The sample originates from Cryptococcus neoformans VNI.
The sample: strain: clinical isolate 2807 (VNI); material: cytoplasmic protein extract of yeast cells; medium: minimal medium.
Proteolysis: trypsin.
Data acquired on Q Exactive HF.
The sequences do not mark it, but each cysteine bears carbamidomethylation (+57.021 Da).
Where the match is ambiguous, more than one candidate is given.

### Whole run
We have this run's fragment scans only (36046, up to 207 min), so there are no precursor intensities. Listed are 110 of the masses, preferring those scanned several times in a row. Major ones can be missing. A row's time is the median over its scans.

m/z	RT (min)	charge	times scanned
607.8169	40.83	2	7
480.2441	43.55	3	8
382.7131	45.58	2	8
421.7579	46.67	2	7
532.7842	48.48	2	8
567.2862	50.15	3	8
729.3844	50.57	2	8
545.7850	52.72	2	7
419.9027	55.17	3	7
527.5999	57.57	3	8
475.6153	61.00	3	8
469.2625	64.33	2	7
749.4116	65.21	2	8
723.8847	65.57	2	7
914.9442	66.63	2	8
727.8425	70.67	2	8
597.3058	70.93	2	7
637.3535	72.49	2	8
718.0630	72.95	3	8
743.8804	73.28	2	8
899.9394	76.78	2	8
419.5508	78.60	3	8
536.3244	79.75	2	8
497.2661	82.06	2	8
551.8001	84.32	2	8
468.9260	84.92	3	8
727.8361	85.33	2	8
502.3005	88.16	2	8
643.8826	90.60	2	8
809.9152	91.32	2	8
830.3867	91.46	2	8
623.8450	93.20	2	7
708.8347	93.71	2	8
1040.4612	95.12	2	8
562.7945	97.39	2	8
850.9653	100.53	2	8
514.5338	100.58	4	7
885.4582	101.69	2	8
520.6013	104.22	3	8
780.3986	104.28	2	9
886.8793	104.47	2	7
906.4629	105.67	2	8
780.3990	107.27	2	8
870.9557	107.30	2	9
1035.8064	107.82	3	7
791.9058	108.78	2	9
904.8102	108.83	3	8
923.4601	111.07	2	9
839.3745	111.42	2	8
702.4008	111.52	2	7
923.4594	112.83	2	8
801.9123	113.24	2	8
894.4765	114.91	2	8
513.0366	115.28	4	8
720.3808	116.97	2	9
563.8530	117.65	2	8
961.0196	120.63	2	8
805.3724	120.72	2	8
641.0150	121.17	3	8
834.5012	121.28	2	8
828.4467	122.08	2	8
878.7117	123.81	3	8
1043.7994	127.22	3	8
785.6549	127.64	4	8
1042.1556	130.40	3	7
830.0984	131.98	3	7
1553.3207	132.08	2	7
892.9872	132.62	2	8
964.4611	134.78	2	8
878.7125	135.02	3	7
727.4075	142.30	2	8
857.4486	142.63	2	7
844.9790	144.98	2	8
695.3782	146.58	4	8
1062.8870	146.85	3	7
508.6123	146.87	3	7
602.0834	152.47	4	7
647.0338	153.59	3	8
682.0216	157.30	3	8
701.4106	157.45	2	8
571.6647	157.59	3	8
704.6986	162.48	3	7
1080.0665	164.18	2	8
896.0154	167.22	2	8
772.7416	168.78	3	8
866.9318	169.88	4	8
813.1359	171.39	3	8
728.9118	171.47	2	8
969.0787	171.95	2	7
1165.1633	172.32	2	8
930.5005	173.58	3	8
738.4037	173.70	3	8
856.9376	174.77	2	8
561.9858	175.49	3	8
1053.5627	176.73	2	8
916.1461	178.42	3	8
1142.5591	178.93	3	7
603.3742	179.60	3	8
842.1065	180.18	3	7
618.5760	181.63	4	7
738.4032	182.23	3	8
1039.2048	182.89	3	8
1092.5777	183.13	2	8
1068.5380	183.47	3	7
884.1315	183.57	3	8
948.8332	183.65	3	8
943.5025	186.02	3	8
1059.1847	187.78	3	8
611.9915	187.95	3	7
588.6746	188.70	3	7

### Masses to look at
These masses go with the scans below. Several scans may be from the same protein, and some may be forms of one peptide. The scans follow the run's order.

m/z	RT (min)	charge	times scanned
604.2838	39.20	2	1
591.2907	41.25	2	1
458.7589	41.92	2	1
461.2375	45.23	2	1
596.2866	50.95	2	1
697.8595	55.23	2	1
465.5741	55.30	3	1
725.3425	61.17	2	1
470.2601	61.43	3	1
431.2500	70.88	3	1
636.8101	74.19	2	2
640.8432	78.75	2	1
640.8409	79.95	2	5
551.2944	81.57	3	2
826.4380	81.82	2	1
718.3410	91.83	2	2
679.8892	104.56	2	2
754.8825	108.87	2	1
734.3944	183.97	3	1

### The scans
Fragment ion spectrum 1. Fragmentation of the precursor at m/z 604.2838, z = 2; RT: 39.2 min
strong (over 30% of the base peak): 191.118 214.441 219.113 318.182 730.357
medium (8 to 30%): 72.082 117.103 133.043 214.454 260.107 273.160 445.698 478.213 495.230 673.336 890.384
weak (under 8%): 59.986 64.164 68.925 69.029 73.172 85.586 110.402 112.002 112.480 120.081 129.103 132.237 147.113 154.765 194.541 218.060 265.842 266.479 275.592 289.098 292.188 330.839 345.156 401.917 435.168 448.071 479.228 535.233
Assigned peaks:
ion	m/z
y1	147.113
y4	479.228
y6	673.336
y7	730.357
y8	890.384
y8++	445.698
y9++	495.230
b2	219.113
b3	318.182
b4	478.213
b5	535.233
y1-H2O	129.103
a2	191.118
internal-CG	218.060
internal-VC	260.107
immonium V	72.082
immonium F	120.081
immonium C(cam)	133.043
Putative IDs:
#1 AFVCGPPGQM(ox)K	99%
Source protein: cytochrome-b5 reductase (CNAG_05462, J9VWT4)

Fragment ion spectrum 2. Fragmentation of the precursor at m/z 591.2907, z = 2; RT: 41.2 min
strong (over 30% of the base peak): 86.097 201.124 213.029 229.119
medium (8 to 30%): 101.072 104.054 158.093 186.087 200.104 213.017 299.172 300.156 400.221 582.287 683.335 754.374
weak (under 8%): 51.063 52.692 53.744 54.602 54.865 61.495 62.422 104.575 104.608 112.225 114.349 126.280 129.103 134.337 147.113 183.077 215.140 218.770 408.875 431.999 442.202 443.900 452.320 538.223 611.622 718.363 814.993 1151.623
Assigned peaks:
ion	m/z
y1	147.113
y5	582.287
y6	683.335
y7	754.374
b2	229.119
b3	300.156
y1-H2O	129.103
a2	201.124
immonium L/I	86.097
immonium Q	101.072
Putative IDs:
#1 DLAQATYNSAK	90%
Source protein: Coatomer subunit epsilon (CNAG_01211, J9VKE9)

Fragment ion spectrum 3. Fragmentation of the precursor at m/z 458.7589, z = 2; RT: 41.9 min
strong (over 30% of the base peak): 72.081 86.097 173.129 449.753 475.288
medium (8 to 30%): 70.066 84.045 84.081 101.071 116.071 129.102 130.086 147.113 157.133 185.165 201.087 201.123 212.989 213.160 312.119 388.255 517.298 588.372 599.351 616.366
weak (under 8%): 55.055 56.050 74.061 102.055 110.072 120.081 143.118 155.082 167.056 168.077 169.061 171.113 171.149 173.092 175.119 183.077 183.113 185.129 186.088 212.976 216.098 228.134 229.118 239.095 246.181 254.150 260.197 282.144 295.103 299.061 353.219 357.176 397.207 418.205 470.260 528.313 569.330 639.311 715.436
Assigned peaks:
ion	m/z
y1	147.113
y2	260.197
y4	388.255
y5	475.288
y6	588.372
b2	186.088
y1-H2O	129.102
y1-NH3	130.086
b2-H2O	168.077
b2-NH3	169.061
b3-NH3	312.119
b7-H2O	639.311
a1	101.071
precursor-H2O++	449.753
internal-SGA	216.098
immonium Q-NH3	84.045
immonium K-NH3	84.081
immonium L/I	86.097
Putative IDs:
#1 QGE(me)LSGALK	90%
Source protein: cytochrome-b5 reductase (CNAG_05462, J9VWT4)

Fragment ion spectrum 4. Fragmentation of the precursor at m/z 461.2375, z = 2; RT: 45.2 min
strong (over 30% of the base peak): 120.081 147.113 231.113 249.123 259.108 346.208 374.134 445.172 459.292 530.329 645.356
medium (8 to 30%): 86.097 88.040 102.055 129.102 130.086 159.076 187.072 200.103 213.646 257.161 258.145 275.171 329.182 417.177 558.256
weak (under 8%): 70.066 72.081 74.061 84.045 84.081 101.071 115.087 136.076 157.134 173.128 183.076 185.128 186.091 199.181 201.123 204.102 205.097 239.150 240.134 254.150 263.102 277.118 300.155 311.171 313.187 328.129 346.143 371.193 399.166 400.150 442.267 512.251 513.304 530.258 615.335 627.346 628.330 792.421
Assigned peaks:
ion	m/z
y1	147.113
y2	275.171
y3	346.208
y4	459.292
y5	530.329
y6	645.356
y7	792.421
b2	277.118
y1-H2O	129.102
y1-NH3	130.086
y2-H2O	257.161
y2-NH3	258.145
y3-NH3	329.182
y4-NH3	442.267
y5-NH3	513.304
y6-H2O	627.346
y6-NH3	628.330
b2-H2O	259.108
b3-H2O	374.134
b4-H2O	445.172
b5-H2O	558.256
a1	102.055
a2	249.123
internal-AL-CO	157.134
internal-DA-CO	159.076
internal-AL	185.128
internal-DA	187.072
internal-AQ	200.103
internal-FD	263.102
internal-DAL	300.155
internal-LAQ	313.187
internal-DALA	371.193
immonium E-H2O	84.045
immonium K-NH3	84.081
immonium L/I	86.097
immonium D	88.040
immonium Q	101.071
immonium F	120.081
Putative IDs:
#1 EFDALAQK	99%
Source protein: cytochrome-b5 reductase (CNAG_05462, J9VWT4)

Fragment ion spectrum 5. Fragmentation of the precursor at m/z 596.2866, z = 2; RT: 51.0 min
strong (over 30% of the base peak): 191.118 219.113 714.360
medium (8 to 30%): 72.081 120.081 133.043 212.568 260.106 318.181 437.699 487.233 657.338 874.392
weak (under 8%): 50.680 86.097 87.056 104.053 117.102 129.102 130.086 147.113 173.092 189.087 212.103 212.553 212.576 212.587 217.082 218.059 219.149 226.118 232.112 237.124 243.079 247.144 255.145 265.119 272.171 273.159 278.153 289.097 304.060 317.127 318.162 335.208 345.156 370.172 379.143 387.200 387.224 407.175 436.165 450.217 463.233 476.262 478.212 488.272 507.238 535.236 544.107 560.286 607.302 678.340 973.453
Relative to scan 1, this peptide measures about 15.99 Da lighter. Shared peaks include that scan's b2, b3, b4, b5 and y1. Shifted by that mass, divided by the ion's charge: that scan's y4 to 463.233, y6 to 657.338, y7 to 714.360, y8 to 874.392, y8++ to 437.699.
Assigned peaks:
ion	m/z
y1	147.113
y2	278.153
y4	463.233
y5	560.286
y6	657.338
y7	714.360
y8	874.392
y8++	437.699
y9	973.453
y9++	487.233
b2	219.113
b3	318.181
b4	478.212
b5	535.236
y1-H2O	129.102
y1-NH3	130.086
a2	191.118
a4	450.217
a5	507.238
internal-CG	218.059
internal-FV-CO	219.149
internal-VC-CO	232.112
internal-FV	247.144
internal-VC	260.106
internal-VCG	317.127
internal-FVC	407.175
immonium V	72.081
immonium M	104.053
immonium F	120.081
immonium C(cam)	133.043
Putative IDs:
#1 AFVCGPPGQMK	99%
Source protein: cytochrome-b5 reductase (CNAG_05462, J9VWT4)

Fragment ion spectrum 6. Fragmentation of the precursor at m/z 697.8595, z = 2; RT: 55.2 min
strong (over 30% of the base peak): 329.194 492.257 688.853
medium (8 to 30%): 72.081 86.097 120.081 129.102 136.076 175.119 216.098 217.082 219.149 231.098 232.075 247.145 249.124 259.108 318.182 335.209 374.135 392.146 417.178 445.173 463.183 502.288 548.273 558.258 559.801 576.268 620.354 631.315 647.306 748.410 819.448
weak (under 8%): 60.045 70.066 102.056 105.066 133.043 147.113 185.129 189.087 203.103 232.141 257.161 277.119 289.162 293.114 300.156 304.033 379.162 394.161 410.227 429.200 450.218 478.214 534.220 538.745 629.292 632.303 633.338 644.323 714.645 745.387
Compared with scan 4, this peptide measures about 473.24 Da heavier. The peaks in common include that scan's b2. Moved by the same mass: that scan's y1 to 620.354 (y5 here), y2 to 748.410 (y6 here), y3 to 819.448 (y7 here).
Assigned peaks:
ion	m/z
y1	175.119
y2	232.141
y3	329.194
y4	492.257
y5	620.354
y6	748.410
y7	819.448
y7++	410.227
y9++	502.288
y10++	559.801
y11++	633.338
b2	277.119
b3	392.146
b4	463.183
b5	576.268
b6	647.306
b2-H2O	259.108
b3-H2O	374.135
b4-H2O	445.173
b5-H2O	558.258
b6-H2O	629.292
a1	102.056
a2	249.124
a5	548.273
precursor-H2O++	688.853
internal-AL	185.129
internal-QK	257.161
internal-DAL	300.156
immonium P	70.066
immonium L/I	86.097
immonium F	120.081
immonium Y	136.076
Putative IDs:
#1 EFDALAQKYPGR	99%
Source protein: cytochrome-b5 reductase (CNAG_05462, J9VWT4)

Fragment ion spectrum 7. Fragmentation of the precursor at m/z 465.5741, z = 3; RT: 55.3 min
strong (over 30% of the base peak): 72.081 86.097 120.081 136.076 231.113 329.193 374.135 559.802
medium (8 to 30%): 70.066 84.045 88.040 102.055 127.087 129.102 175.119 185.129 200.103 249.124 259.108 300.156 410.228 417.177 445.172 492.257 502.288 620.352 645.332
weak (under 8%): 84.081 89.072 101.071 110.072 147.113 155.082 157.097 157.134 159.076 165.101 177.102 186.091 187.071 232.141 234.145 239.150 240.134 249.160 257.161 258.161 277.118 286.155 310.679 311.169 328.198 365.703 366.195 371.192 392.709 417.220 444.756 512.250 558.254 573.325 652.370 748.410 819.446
The same neutral mass as scan 6, in a different charge state and at about the same time. Recurring here: that scan's y3, y4, y5, y6, y7, y7++, y9++ and y10++.
Assigned peaks:
ion	m/z
y1	175.119
y2	232.141
y3	329.193
y3++	165.101
y4	492.257
y5	620.352
y5++	310.679
y6	748.410
y7	819.446
y7++	410.228
y9++	502.288
y10++	559.802
b2	277.118
y6-NH3++	366.195
b2-H2O	259.108
b3-H2O	374.135
b4-H2O	445.172
b5-H2O	558.254
a1	102.055
a2	249.124
internal-PG-CO	127.087
internal-PG	155.082
internal-AL-CO	157.134
internal-DA-CO	159.076
internal-AL	185.129
internal-DA	187.071
internal-AQ	200.103
internal-QK	257.161
internal-DAL	300.156
internal-AQK	328.198
internal-DALA	371.192
immonium P	70.066
immonium E-H2O	84.045
immonium K-NH3	84.081
immonium L/I	86.097
immonium D	88.040
immonium Q	101.071
immonium F	120.081
immonium Y	136.076
Putative IDs:
#1 EFDALAQKYPGR	99%
Source protein: cytochrome-b5 reductase (CNAG_05462, J9VWT4)

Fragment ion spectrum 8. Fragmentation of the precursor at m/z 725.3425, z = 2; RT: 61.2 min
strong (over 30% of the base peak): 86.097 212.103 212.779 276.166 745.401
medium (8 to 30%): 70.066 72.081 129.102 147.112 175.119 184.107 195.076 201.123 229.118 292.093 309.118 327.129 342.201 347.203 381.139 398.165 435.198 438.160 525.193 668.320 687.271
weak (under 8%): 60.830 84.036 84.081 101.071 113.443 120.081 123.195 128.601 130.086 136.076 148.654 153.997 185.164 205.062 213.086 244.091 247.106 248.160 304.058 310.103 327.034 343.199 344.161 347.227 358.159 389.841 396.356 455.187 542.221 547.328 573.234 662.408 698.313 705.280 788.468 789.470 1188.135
Assigned peaks:
ion	m/z
y1	175.119
y3	347.203
y7	745.401
y13++	668.320
b2	212.103
b3	327.129
b4	398.165
b5	455.187
b6	542.221
b7	705.280
b2-NH3	195.076
b3-H2O	309.118
b3-NH3	310.103
b4-NH3	381.139
b5-NH3	438.160
b6-NH3	525.193
b7-H2O	687.271
a2	184.107
internal-PD	213.086
internal-DAG	244.091
immonium P	70.066
immonium L/I	86.097
immonium Y	136.076
Putative IDs:
#1 NPDAGSYPGMITAR	99%
Source protein: Nucleoporin family protein (CNAG_06550, J9VVV2)

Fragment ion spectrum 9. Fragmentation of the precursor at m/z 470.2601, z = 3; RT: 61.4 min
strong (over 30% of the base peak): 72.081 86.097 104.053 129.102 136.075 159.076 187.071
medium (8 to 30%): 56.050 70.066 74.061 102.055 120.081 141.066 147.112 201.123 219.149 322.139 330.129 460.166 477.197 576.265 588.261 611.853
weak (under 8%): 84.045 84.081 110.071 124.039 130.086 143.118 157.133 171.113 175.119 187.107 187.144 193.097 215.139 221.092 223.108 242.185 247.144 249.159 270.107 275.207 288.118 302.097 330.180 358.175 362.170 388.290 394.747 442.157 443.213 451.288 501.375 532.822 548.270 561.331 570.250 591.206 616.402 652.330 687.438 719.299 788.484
Assigned peaks:
ion	m/z
y1	147.112
y1++	74.061
y2	275.207
y3	388.290
y4	501.375
y5	616.402
y6	687.438
y7	788.484
y7++	394.747
y8++	451.288
y9++	532.822
y10++	561.331
y11++	611.853
b2	187.071
b3	288.118
y1-H2O	129.102
y1-NH3	130.086
b3-H2O	270.107
a2	159.076
internal-IT-CO	187.144
internal-GY-CO	193.097
internal-IT	215.139
internal-GY	221.092
internal-IK	242.185
internal-TGY	322.139
immonium E-H2O	84.045
immonium K-NH3	84.081
immonium L/I	86.097
immonium E	102.055
immonium Y	136.075
Putative IDs:
#1 GETGYITADLIKK	99%
Source protein: cytochrome-b5 reductase (CNAG_05462, J9VWT4)

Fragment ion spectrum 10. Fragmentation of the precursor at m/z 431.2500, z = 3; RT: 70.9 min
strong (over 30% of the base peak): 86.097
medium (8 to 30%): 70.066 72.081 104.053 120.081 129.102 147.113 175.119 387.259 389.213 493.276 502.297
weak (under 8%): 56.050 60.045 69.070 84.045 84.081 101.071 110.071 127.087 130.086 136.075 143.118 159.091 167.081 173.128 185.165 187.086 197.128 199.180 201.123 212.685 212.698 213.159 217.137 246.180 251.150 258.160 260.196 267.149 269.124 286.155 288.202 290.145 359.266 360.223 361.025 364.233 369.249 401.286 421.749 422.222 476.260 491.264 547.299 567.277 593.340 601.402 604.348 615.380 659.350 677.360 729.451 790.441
Assigned peaks:
ion	m/z
y1	175.119
y2	290.145
y3	389.213
y4	502.297
y5	615.380
b2	251.150
b3	364.233
b4	493.276
b6	677.360
b7	790.441
b6-H2O	659.350
internal-SI-CO	173.128
internal-IV-CO	185.165
internal-SI	201.123
internal-IV	213.159
immonium S	60.045
immonium P	70.066
immonium V	72.081
immonium E-H2O	84.045
immonium L/I	86.097
immonium H	110.071
Putative IDs:
#1 IHLEPSIIVDR	99%
Source protein: COPII-coated vesicle component Erv46 (CNAG_01637, J9VTR9)

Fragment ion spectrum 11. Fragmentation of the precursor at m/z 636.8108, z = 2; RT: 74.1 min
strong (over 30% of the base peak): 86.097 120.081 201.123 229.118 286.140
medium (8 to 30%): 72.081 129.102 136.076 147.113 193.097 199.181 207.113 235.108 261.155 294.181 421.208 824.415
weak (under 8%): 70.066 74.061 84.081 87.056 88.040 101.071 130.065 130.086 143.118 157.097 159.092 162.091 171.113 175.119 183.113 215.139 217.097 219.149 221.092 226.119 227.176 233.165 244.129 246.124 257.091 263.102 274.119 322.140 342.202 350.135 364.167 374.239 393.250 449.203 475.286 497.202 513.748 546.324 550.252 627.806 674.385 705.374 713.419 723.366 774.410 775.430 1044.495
Assigned peaks:
ion	m/z
y1	147.113
y2	294.181
y3	393.250
y6	723.366
y7	824.415
y9	1044.495
b2	229.118
b3	286.140
b4	449.203
b5	550.252
y1-H2O	129.102
y1-NH3	130.086
y9-H2O++	513.748
a1	88.040
a2	201.123
a4	421.208
precursor-H2O++	627.806
internal-LG-CO	143.118
internal-LG	171.113
internal-GY-CO	193.097
internal-GY	221.092
internal-GYT	322.140
immonium V	72.081
immonium T	74.061
immonium K-NH3	84.081
immonium L/I	86.097
immonium N	87.056
immonium F	120.081
immonium Y	136.076
Putative IDs:
#1 DLGYTSNEVFK	99%
Source protein: cytochrome-b5 reductase (CNAG_05462, J9VWT4)
Likely interfering peptide: FSFDTQATINK (2+), giving b2 235.108, y2 261.155, y3 374.239, y4 475.286, b4 497.202, y5 546.324, y6 674.385, y7 775.430

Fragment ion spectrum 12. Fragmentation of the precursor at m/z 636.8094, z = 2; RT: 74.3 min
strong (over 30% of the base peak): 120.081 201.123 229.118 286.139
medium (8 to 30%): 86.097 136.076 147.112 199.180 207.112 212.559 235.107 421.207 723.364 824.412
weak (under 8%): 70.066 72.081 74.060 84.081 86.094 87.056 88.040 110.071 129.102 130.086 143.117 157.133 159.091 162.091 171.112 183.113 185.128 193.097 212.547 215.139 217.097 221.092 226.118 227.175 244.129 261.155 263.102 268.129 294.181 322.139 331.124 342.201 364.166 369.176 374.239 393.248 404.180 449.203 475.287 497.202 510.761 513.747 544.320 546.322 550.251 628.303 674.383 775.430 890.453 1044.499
Same precursor as scan 11 and at about the same time. Recurring here: scan 11's b4, b5, y1, y2, y3, y6, y7 and y9.
Assigned peaks:
ion	m/z
y1	147.112
y2	294.181
y3	393.248
y6	723.364
y7	824.412
y9	1044.499
b2	229.118
b3	286.139
b4	449.203
b5	550.251
y1-H2O	129.102
y1-NH3	130.086
y9-H2O++	513.747
b3-H2O	268.129
a1	88.040
a2	201.123
a4	421.207
internal-LG-CO	143.117
internal-LG	171.112
internal-GY-CO	193.097
internal-GY	221.092
internal-GYT	322.139
internal-SNE	331.124
immonium V	72.081
immonium T	74.060
immonium K-NH3	84.081
immonium L/I	86.097
immonium N	87.056
immonium F	120.081
immonium Y	136.076
Putative IDs:
#1 DLGYTSNEVFK	99%
Source protein: cytochrome-b5 reductase (CNAG_05462, J9VWT4)
Likely interfering peptide: FSFDTQATINK (2+), giving b2 235.107, y2 261.155, y3 374.239, y4 475.287, b4 497.202, y5 546.322, y6 674.383, y7 775.430, y8 890.453

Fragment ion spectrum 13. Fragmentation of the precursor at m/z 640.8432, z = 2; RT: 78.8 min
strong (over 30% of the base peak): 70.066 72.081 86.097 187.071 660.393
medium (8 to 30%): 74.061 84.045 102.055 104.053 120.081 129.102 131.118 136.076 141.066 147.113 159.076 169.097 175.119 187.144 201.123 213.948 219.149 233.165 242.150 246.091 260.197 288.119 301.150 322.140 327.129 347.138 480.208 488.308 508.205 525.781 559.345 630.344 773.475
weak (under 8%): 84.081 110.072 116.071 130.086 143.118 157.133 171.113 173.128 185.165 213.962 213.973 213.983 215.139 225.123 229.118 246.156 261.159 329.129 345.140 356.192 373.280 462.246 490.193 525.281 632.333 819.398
Relative to scan 9, the neutral mass is about 128.09 Da lighter. Shared peaks include that scan's b2, b3 and y1. Shifted by that mass: scan 9's y3 to 260.197 (y2 here), y4 to 373.280 (y3 here), y5 to 488.308 (y4 here), y6 to 559.345 (y5 here), y7 to 660.393 (y6 here).
Assigned peaks:
ion	m/z
y1	147.113
y2	260.197
y3	373.280
y4	488.308
y5	559.345
y6	660.393
y7	773.475
b2	187.071
b3	288.119
b4	345.140
b5	508.205
y1-H2O	129.102
y1-NH3	130.086
b4-H2O	327.129
b5-H2O	490.193
a2	159.076
a5	480.208
precursor-NH3++	632.333
internal-IT-CO	187.144
internal-DL-CO	201.123
internal-IT	215.139
internal-DL	229.118
internal-TGY	322.140
immonium T	74.061
immonium E-H2O	84.045
immonium K-NH3	84.081
immonium L/I	86.097
immonium E	102.055
immonium Y	136.076
Putative IDs:
#1 GETGYITADLIK	99%
Source protein: cytochrome-b5 reductase (CNAG_05462, J9VWT4)

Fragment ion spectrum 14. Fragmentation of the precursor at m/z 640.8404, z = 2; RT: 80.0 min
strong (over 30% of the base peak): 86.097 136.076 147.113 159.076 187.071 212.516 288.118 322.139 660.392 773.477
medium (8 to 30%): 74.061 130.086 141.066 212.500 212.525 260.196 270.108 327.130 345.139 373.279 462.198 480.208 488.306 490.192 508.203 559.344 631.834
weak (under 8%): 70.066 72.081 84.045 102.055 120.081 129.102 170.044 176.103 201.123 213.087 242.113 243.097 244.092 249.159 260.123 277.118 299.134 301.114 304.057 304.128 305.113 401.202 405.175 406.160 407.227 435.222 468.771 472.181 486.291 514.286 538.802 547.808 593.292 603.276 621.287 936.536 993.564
The same precursor as scan 13. The peaks in common include that scan's b5, y1, y2, y3, y4, y5, y6 and y7.
Assigned peaks:
ion	m/z
y1	147.113
y2	260.196
y3	373.279
y4	488.306
y5	559.344
y6	660.392
y7	773.477
y8	936.536
y8++	468.771
y9	993.564
y10++	547.808
b2	187.071
b3	288.118
b4	345.139
b5	508.203
b6	621.287
y1-H2O	129.102
y1-NH3	130.086
y10-H2O++	538.802
b3-H2O	270.108
b4-H2O	327.130
b5-H2O	490.192
b6-H2O	603.276
a2	159.076
a3	260.123
a5	480.208
a6	593.292
precursor-H2O++	631.834
internal-TGY-H2O	304.128
internal-TGY	322.139
internal-ITAD	401.202
internal-TGYI	435.222
immonium T	74.061
immonium E-H2O	84.045
immonium L/I	86.097
immonium E	102.055
immonium Y	136.076
Putative IDs:
#1 GETGYITADLIK	99%
Source protein: cytochrome-b5 reductase (CNAG_05462, J9VWT4)

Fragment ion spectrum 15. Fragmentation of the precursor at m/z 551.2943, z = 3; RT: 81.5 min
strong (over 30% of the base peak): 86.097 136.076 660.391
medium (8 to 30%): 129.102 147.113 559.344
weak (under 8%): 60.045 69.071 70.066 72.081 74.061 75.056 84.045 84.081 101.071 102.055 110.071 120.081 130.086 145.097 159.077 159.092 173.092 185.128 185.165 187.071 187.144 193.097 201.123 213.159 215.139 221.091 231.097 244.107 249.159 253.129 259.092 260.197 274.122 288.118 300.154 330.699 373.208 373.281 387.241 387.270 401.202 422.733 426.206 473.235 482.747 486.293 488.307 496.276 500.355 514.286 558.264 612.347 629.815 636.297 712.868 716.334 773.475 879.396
Compared with scan 13, this peptide measures about 371.19 Da heavier. Shared peaks include that scan's y1, y2, y3, y4, y5, y6 and y7. Moved by the same mass: scan 13's b2 to 558.264 (b5 here), b4 to 716.334 (b7 here), b5 to 879.396 (b8 here).
Assigned peaks:
ion	m/z
y1	147.113
y1++	74.061
y2	260.197
y3	373.281
y3++	187.144
y4	488.307
y5	559.344
y6	660.391
y6++	330.699
y7	773.475
y7++	387.241
b2	244.107
b5	558.264
b7	716.334
b8	879.396
y1-H2O	129.102
y1-NH3	130.086
internal-TA-CO	145.097
internal-TG	159.077
internal-TA	173.092
internal-GE	187.071
internal-GY-CO	193.097
internal-IT	215.139
internal-GY	221.091
internal-ET	231.097
internal-GET	288.118
internal-ADL	300.154
internal-ITAD	401.202
immonium E-H2O	84.045
immonium K-NH3	84.081
immonium L/I	86.097
immonium E	102.055
immonium Y	136.076
immonium W	159.092
Putative IDs:
#1 GWKGETGYITADLIK	99%
Source protein: cytochrome-b5 reductase (CNAG_05462, J9VWT4)

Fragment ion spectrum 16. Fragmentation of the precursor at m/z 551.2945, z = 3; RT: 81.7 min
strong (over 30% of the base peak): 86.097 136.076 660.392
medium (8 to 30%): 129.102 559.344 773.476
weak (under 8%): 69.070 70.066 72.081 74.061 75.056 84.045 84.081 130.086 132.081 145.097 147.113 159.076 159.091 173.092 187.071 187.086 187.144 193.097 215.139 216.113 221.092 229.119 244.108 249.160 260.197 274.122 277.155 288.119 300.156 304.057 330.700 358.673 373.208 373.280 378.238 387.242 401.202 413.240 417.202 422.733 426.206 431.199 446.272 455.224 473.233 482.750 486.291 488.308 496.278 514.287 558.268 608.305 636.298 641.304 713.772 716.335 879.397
The same precursor as scan 15 and at about the same time. The peaks in common include scan 15's y3, y3++, y4, y5, y6, y6++, y7 and y7++.
Assigned peaks:
ion	m/z
y1	147.113
y1++	74.061
y2	260.197
y3	373.280
y3++	187.144
y4	488.308
y5	559.344
y6	660.392
y6++	330.700
y7	773.476
y7++	387.242
b2	244.108
b5	558.268
b7	716.335
b7++	358.673
b8	879.397
y1-H2O	129.102
y1-NH3	130.086
y7-H2O++	378.238
b6-H2O	641.304
b8-H2O++	431.199
a2	216.113
internal-TA-CO	145.097
internal-TG	159.076
internal-TA	173.092
internal-GE	187.071
internal-GY-CO	193.097
internal-IT	215.139
internal-GY	221.092
internal-DL	229.119
internal-YI-CO	249.160
internal-YI	277.155
internal-GET	288.119
internal-ADL	300.156
internal-ITAD	401.202
internal-ADLI	413.240
immonium E-H2O	84.045
immonium K-NH3	84.081
immonium L/I	86.097
immonium Y	136.076
immonium W	159.091
Putative IDs:
#1 GWKGETGYITADLIK	99%
Source protein: cytochrome-b5 reductase (CNAG_05462, J9VWT4)

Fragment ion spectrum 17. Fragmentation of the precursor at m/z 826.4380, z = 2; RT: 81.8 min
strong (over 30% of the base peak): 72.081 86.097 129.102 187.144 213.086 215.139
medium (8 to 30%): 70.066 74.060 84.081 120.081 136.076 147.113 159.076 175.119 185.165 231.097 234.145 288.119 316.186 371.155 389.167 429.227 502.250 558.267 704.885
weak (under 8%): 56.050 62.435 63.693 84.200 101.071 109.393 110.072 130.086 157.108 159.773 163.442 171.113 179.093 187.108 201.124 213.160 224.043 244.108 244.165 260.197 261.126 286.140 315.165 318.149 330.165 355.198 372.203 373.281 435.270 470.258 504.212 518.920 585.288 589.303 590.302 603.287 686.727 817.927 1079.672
The same neutral mass as scan 16, in a different charge state and at about the same time. The peaks in common include scan 16's b2, b5, y1, y2 and y3.
Assigned peaks:
ion	m/z
y1	147.113
y2	260.197
y3	373.281
y13++	704.885
b2	244.108
b3	372.203
b4	429.227
b5	558.267
y1-H2O	129.102
y1-NH3	130.086
precursor-NH3++	817.927
immonium T	74.060
immonium K-NH3	84.081
immonium L/I	86.097
immonium Y	136.076
Putative IDs:
#1 GWKGETGYITADLIK	99%
Source protein: cytochrome-b5 reductase (CNAG_05462, J9VWT4)

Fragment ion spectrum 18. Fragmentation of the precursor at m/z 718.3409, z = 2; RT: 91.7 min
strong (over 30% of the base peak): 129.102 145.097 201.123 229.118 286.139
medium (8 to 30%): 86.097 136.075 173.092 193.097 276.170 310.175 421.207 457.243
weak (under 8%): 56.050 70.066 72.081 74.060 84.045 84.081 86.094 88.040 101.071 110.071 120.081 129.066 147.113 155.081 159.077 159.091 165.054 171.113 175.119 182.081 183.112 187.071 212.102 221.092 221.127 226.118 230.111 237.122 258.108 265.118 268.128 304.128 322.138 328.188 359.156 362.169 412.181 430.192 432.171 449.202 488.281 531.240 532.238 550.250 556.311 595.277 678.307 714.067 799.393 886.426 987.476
Compared with scan 11, the neutral mass is about 163.06 Da heavier. Recurring here: that scan's b2, b3, b4 and b5. Moved by the same mass: scan 11's y1 to 310.175 (y2 here), y2 to 457.243 (y3 here), y3 to 556.311 (y4 here), y6 to 886.426 (y7 here), y7 to 987.476 (y8 here).
Assigned peaks:
ion	m/z
y1	182.081
y2	310.175
y3	457.243
y4	556.311
y6	799.393
y7	886.426
y8	987.476
b2	229.118
b3	286.139
b4	449.202
b5	550.250
y10-H2O++	595.277
b3-H2O	268.128
b5-H2O	532.238
a1	88.040
a2	201.123
a4	421.207
internal-LG	171.113
internal-GY-CO	193.097
internal-GY	221.092
internal-YT-CO	237.122
internal-YT	265.118
internal-FK	276.170
internal-GYT-H2O	304.128
internal-GYT	322.138
internal-SNEV	430.192
internal-TSNE	432.171
immonium V	72.081
immonium T	74.060
immonium E-H2O	84.045
immonium K-NH3	84.081
immonium L/I	86.097
immonium F	120.081
immonium Y	136.075
Putative IDs:
#1 DLGYTSNEVFKY	99%
Source protein: cytochrome-b5 reductase (CNAG_05462, J9VWT4)

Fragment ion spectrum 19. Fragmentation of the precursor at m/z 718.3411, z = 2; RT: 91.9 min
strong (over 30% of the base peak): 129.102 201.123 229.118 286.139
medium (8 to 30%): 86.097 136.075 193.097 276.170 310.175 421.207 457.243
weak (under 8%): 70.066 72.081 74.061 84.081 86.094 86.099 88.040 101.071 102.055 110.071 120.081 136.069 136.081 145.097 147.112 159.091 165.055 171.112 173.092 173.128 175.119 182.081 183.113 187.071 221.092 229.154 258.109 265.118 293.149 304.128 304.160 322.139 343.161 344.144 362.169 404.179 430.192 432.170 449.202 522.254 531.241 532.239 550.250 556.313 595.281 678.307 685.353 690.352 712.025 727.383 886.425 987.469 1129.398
The same precursor as scan 18 and at about the same time. The peaks in common include that scan's b4, b5, y1, y2, y3, y4, y7 and y8.
Assigned peaks:
ion	m/z
y1	182.081
y2	310.175
y3	457.243
y4	556.313
y5	685.353
y7	886.425
y8	987.469
b2	229.118
b3	286.139
b4	449.202
b5	550.250
y2-NH3	293.149
y10-H2O++	595.281
b5-H2O	532.239
a1	88.040
a2	201.123
a4	421.207
a5	522.254
internal-LG	171.112
internal-GY-CO	193.097
internal-GY	221.092
internal-YT	265.118
internal-FK	276.170
internal-GYT-H2O	304.128
internal-GYT	322.139
internal-NEV	343.161
internal-SNEV	430.192
internal-TSNE	432.170
immonium V	72.081
immonium T	74.061
immonium K-NH3	84.081
immonium L/I	86.097
immonium E	102.055
immonium F	120.081
immonium Y	136.075
Putative IDs:
#1 DLGYTSNEVFKY	99%
Source protein: cytochrome-b5 reductase (CNAG_05462, J9VWT4)

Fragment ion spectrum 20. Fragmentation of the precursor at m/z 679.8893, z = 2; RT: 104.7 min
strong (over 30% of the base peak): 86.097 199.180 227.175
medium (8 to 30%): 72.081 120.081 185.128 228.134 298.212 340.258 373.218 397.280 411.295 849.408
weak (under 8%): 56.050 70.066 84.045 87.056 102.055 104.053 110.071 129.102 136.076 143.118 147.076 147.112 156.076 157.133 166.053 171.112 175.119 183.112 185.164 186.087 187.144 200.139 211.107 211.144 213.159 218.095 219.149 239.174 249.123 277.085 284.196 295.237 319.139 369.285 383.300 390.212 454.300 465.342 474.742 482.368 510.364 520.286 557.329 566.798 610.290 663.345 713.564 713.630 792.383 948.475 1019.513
Assigned peaks:
ion	m/z
y1	175.119
y6	663.345
b2	171.112
b3	284.196
b4	397.280
b5	454.300
a2	143.118
a4	369.285
immonium E-H2O	84.045
immonium L/I	86.097
immonium E	102.055
Putative IDs:
#1 LGIIGELGTRSSR	25%
Source protein: DNA damage-binding protein 1 (CNAG_03173, J9VXJ4), if the peptide is right

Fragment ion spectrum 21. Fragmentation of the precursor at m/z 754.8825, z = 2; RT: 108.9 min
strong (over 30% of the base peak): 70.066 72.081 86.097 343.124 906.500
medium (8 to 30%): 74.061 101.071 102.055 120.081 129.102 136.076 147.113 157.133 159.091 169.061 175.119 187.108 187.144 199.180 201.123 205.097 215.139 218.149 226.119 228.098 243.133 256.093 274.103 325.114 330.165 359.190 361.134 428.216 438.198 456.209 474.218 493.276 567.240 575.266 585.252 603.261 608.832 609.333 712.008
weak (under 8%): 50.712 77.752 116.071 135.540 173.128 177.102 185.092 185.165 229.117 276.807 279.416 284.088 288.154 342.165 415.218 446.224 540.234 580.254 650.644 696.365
Assigned peaks:
ion	m/z
y1	175.119
y5	609.333
y6	696.365
y8	906.500
b3	274.103
b4	361.134
b5	474.218
b6	603.261
b3-H2O	256.093
b4-H2O	343.124
b5-H2O	456.209
b6-H2O	585.252
a5	446.224
a6	575.266
internal-SL-CO	173.128
internal-SL	201.123
internal-LE-CO	215.139
internal-LE	243.133
internal-LSS	288.154
internal-SLE	330.165
internal-GTSL	359.190
immonium P	70.066
immonium T	74.061
immonium L/I	86.097
immonium E	102.055
immonium F	120.081
Putative IDs:
#1 DGTSLEPLSSFSLR	99%
Source protein: DNA damage-binding protein 1 (CNAG_03173, J9VXJ4)

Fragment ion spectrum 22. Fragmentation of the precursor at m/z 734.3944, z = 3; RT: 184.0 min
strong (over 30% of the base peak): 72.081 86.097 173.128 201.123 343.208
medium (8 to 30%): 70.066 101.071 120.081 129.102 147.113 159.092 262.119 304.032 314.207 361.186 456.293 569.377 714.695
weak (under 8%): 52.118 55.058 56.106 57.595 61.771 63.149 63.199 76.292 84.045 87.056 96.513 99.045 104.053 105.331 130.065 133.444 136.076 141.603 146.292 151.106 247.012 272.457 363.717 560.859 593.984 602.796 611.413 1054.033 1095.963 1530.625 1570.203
Assigned peaks: -
Putative IDs: not identified

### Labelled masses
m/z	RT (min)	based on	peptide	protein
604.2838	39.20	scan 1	AFVCGPPGQM(ox)K	cytochrome-b5 reductase (J9VWT4)
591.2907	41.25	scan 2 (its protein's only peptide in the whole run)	DLAQATYNSAK	Coatomer subunit epsilon (J9VKE9) (rests on one peptide)
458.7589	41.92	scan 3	QGE(me)LSGALK	cytochrome-b5 reductase (J9VWT4)
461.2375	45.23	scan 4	EFDALAQK	cytochrome-b5 reductase (J9VWT4)
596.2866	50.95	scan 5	AFVCGPPGQMK	cytochrome-b5 reductase (J9VWT4)
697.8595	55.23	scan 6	EFDALAQKYPGR	cytochrome-b5 reductase (J9VWT4)
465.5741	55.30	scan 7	EFDALAQKYPGR	cytochrome-b5 reductase (J9VWT4)
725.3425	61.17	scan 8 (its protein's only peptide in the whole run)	NPDAGSYPGMITAR	Nucleoporin family protein (J9VVV2) (rests on one peptide)
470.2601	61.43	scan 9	GETGYITADLIKK	cytochrome-b5 reductase (J9VWT4)
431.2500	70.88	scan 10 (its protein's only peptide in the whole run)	IHLEPSIIVDR	COPII-coated vesicle component Erv46 (J9VTR9) (rests on one peptide)
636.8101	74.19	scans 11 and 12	DLGYTSNEVFK	cytochrome-b5 reductase (J9VWT4)
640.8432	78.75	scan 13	GETGYITADLIK	cytochrome-b5 reductase (J9VWT4)
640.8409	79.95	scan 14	GETGYITADLIK	cytochrome-b5 reductase (J9VWT4)
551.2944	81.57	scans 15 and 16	GWKGETGYITADLIK	cytochrome-b5 reductase (J9VWT4)
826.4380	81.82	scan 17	GWKGETGYITADLIK	cytochrome-b5 reductase (J9VWT4)
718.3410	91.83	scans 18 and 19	DLGYTSNEVFKY	cytochrome-b5 reductase (J9VWT4)
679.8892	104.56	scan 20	LGIIGELGTRSSR (only a guess)	DNA damage-binding protein 1 (J9VXJ4), if the peptide is right
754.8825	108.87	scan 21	DGTSLEPLSSFSLR	DNA damage-binding protein 1 (J9VXJ4)
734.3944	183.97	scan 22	unlabelled	-

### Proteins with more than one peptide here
- Scans 1, 3, 4, 5, 6, 7, 9, 11, 12, 13, 14, 15, 16, 17, 18 and 19: 9 peptides of cytochrome-b5 reductase (CNAG_05462, J9VWT4). These scans cover residues 260-271, 284-299, 311-321 and 332-352 of its 352 residues.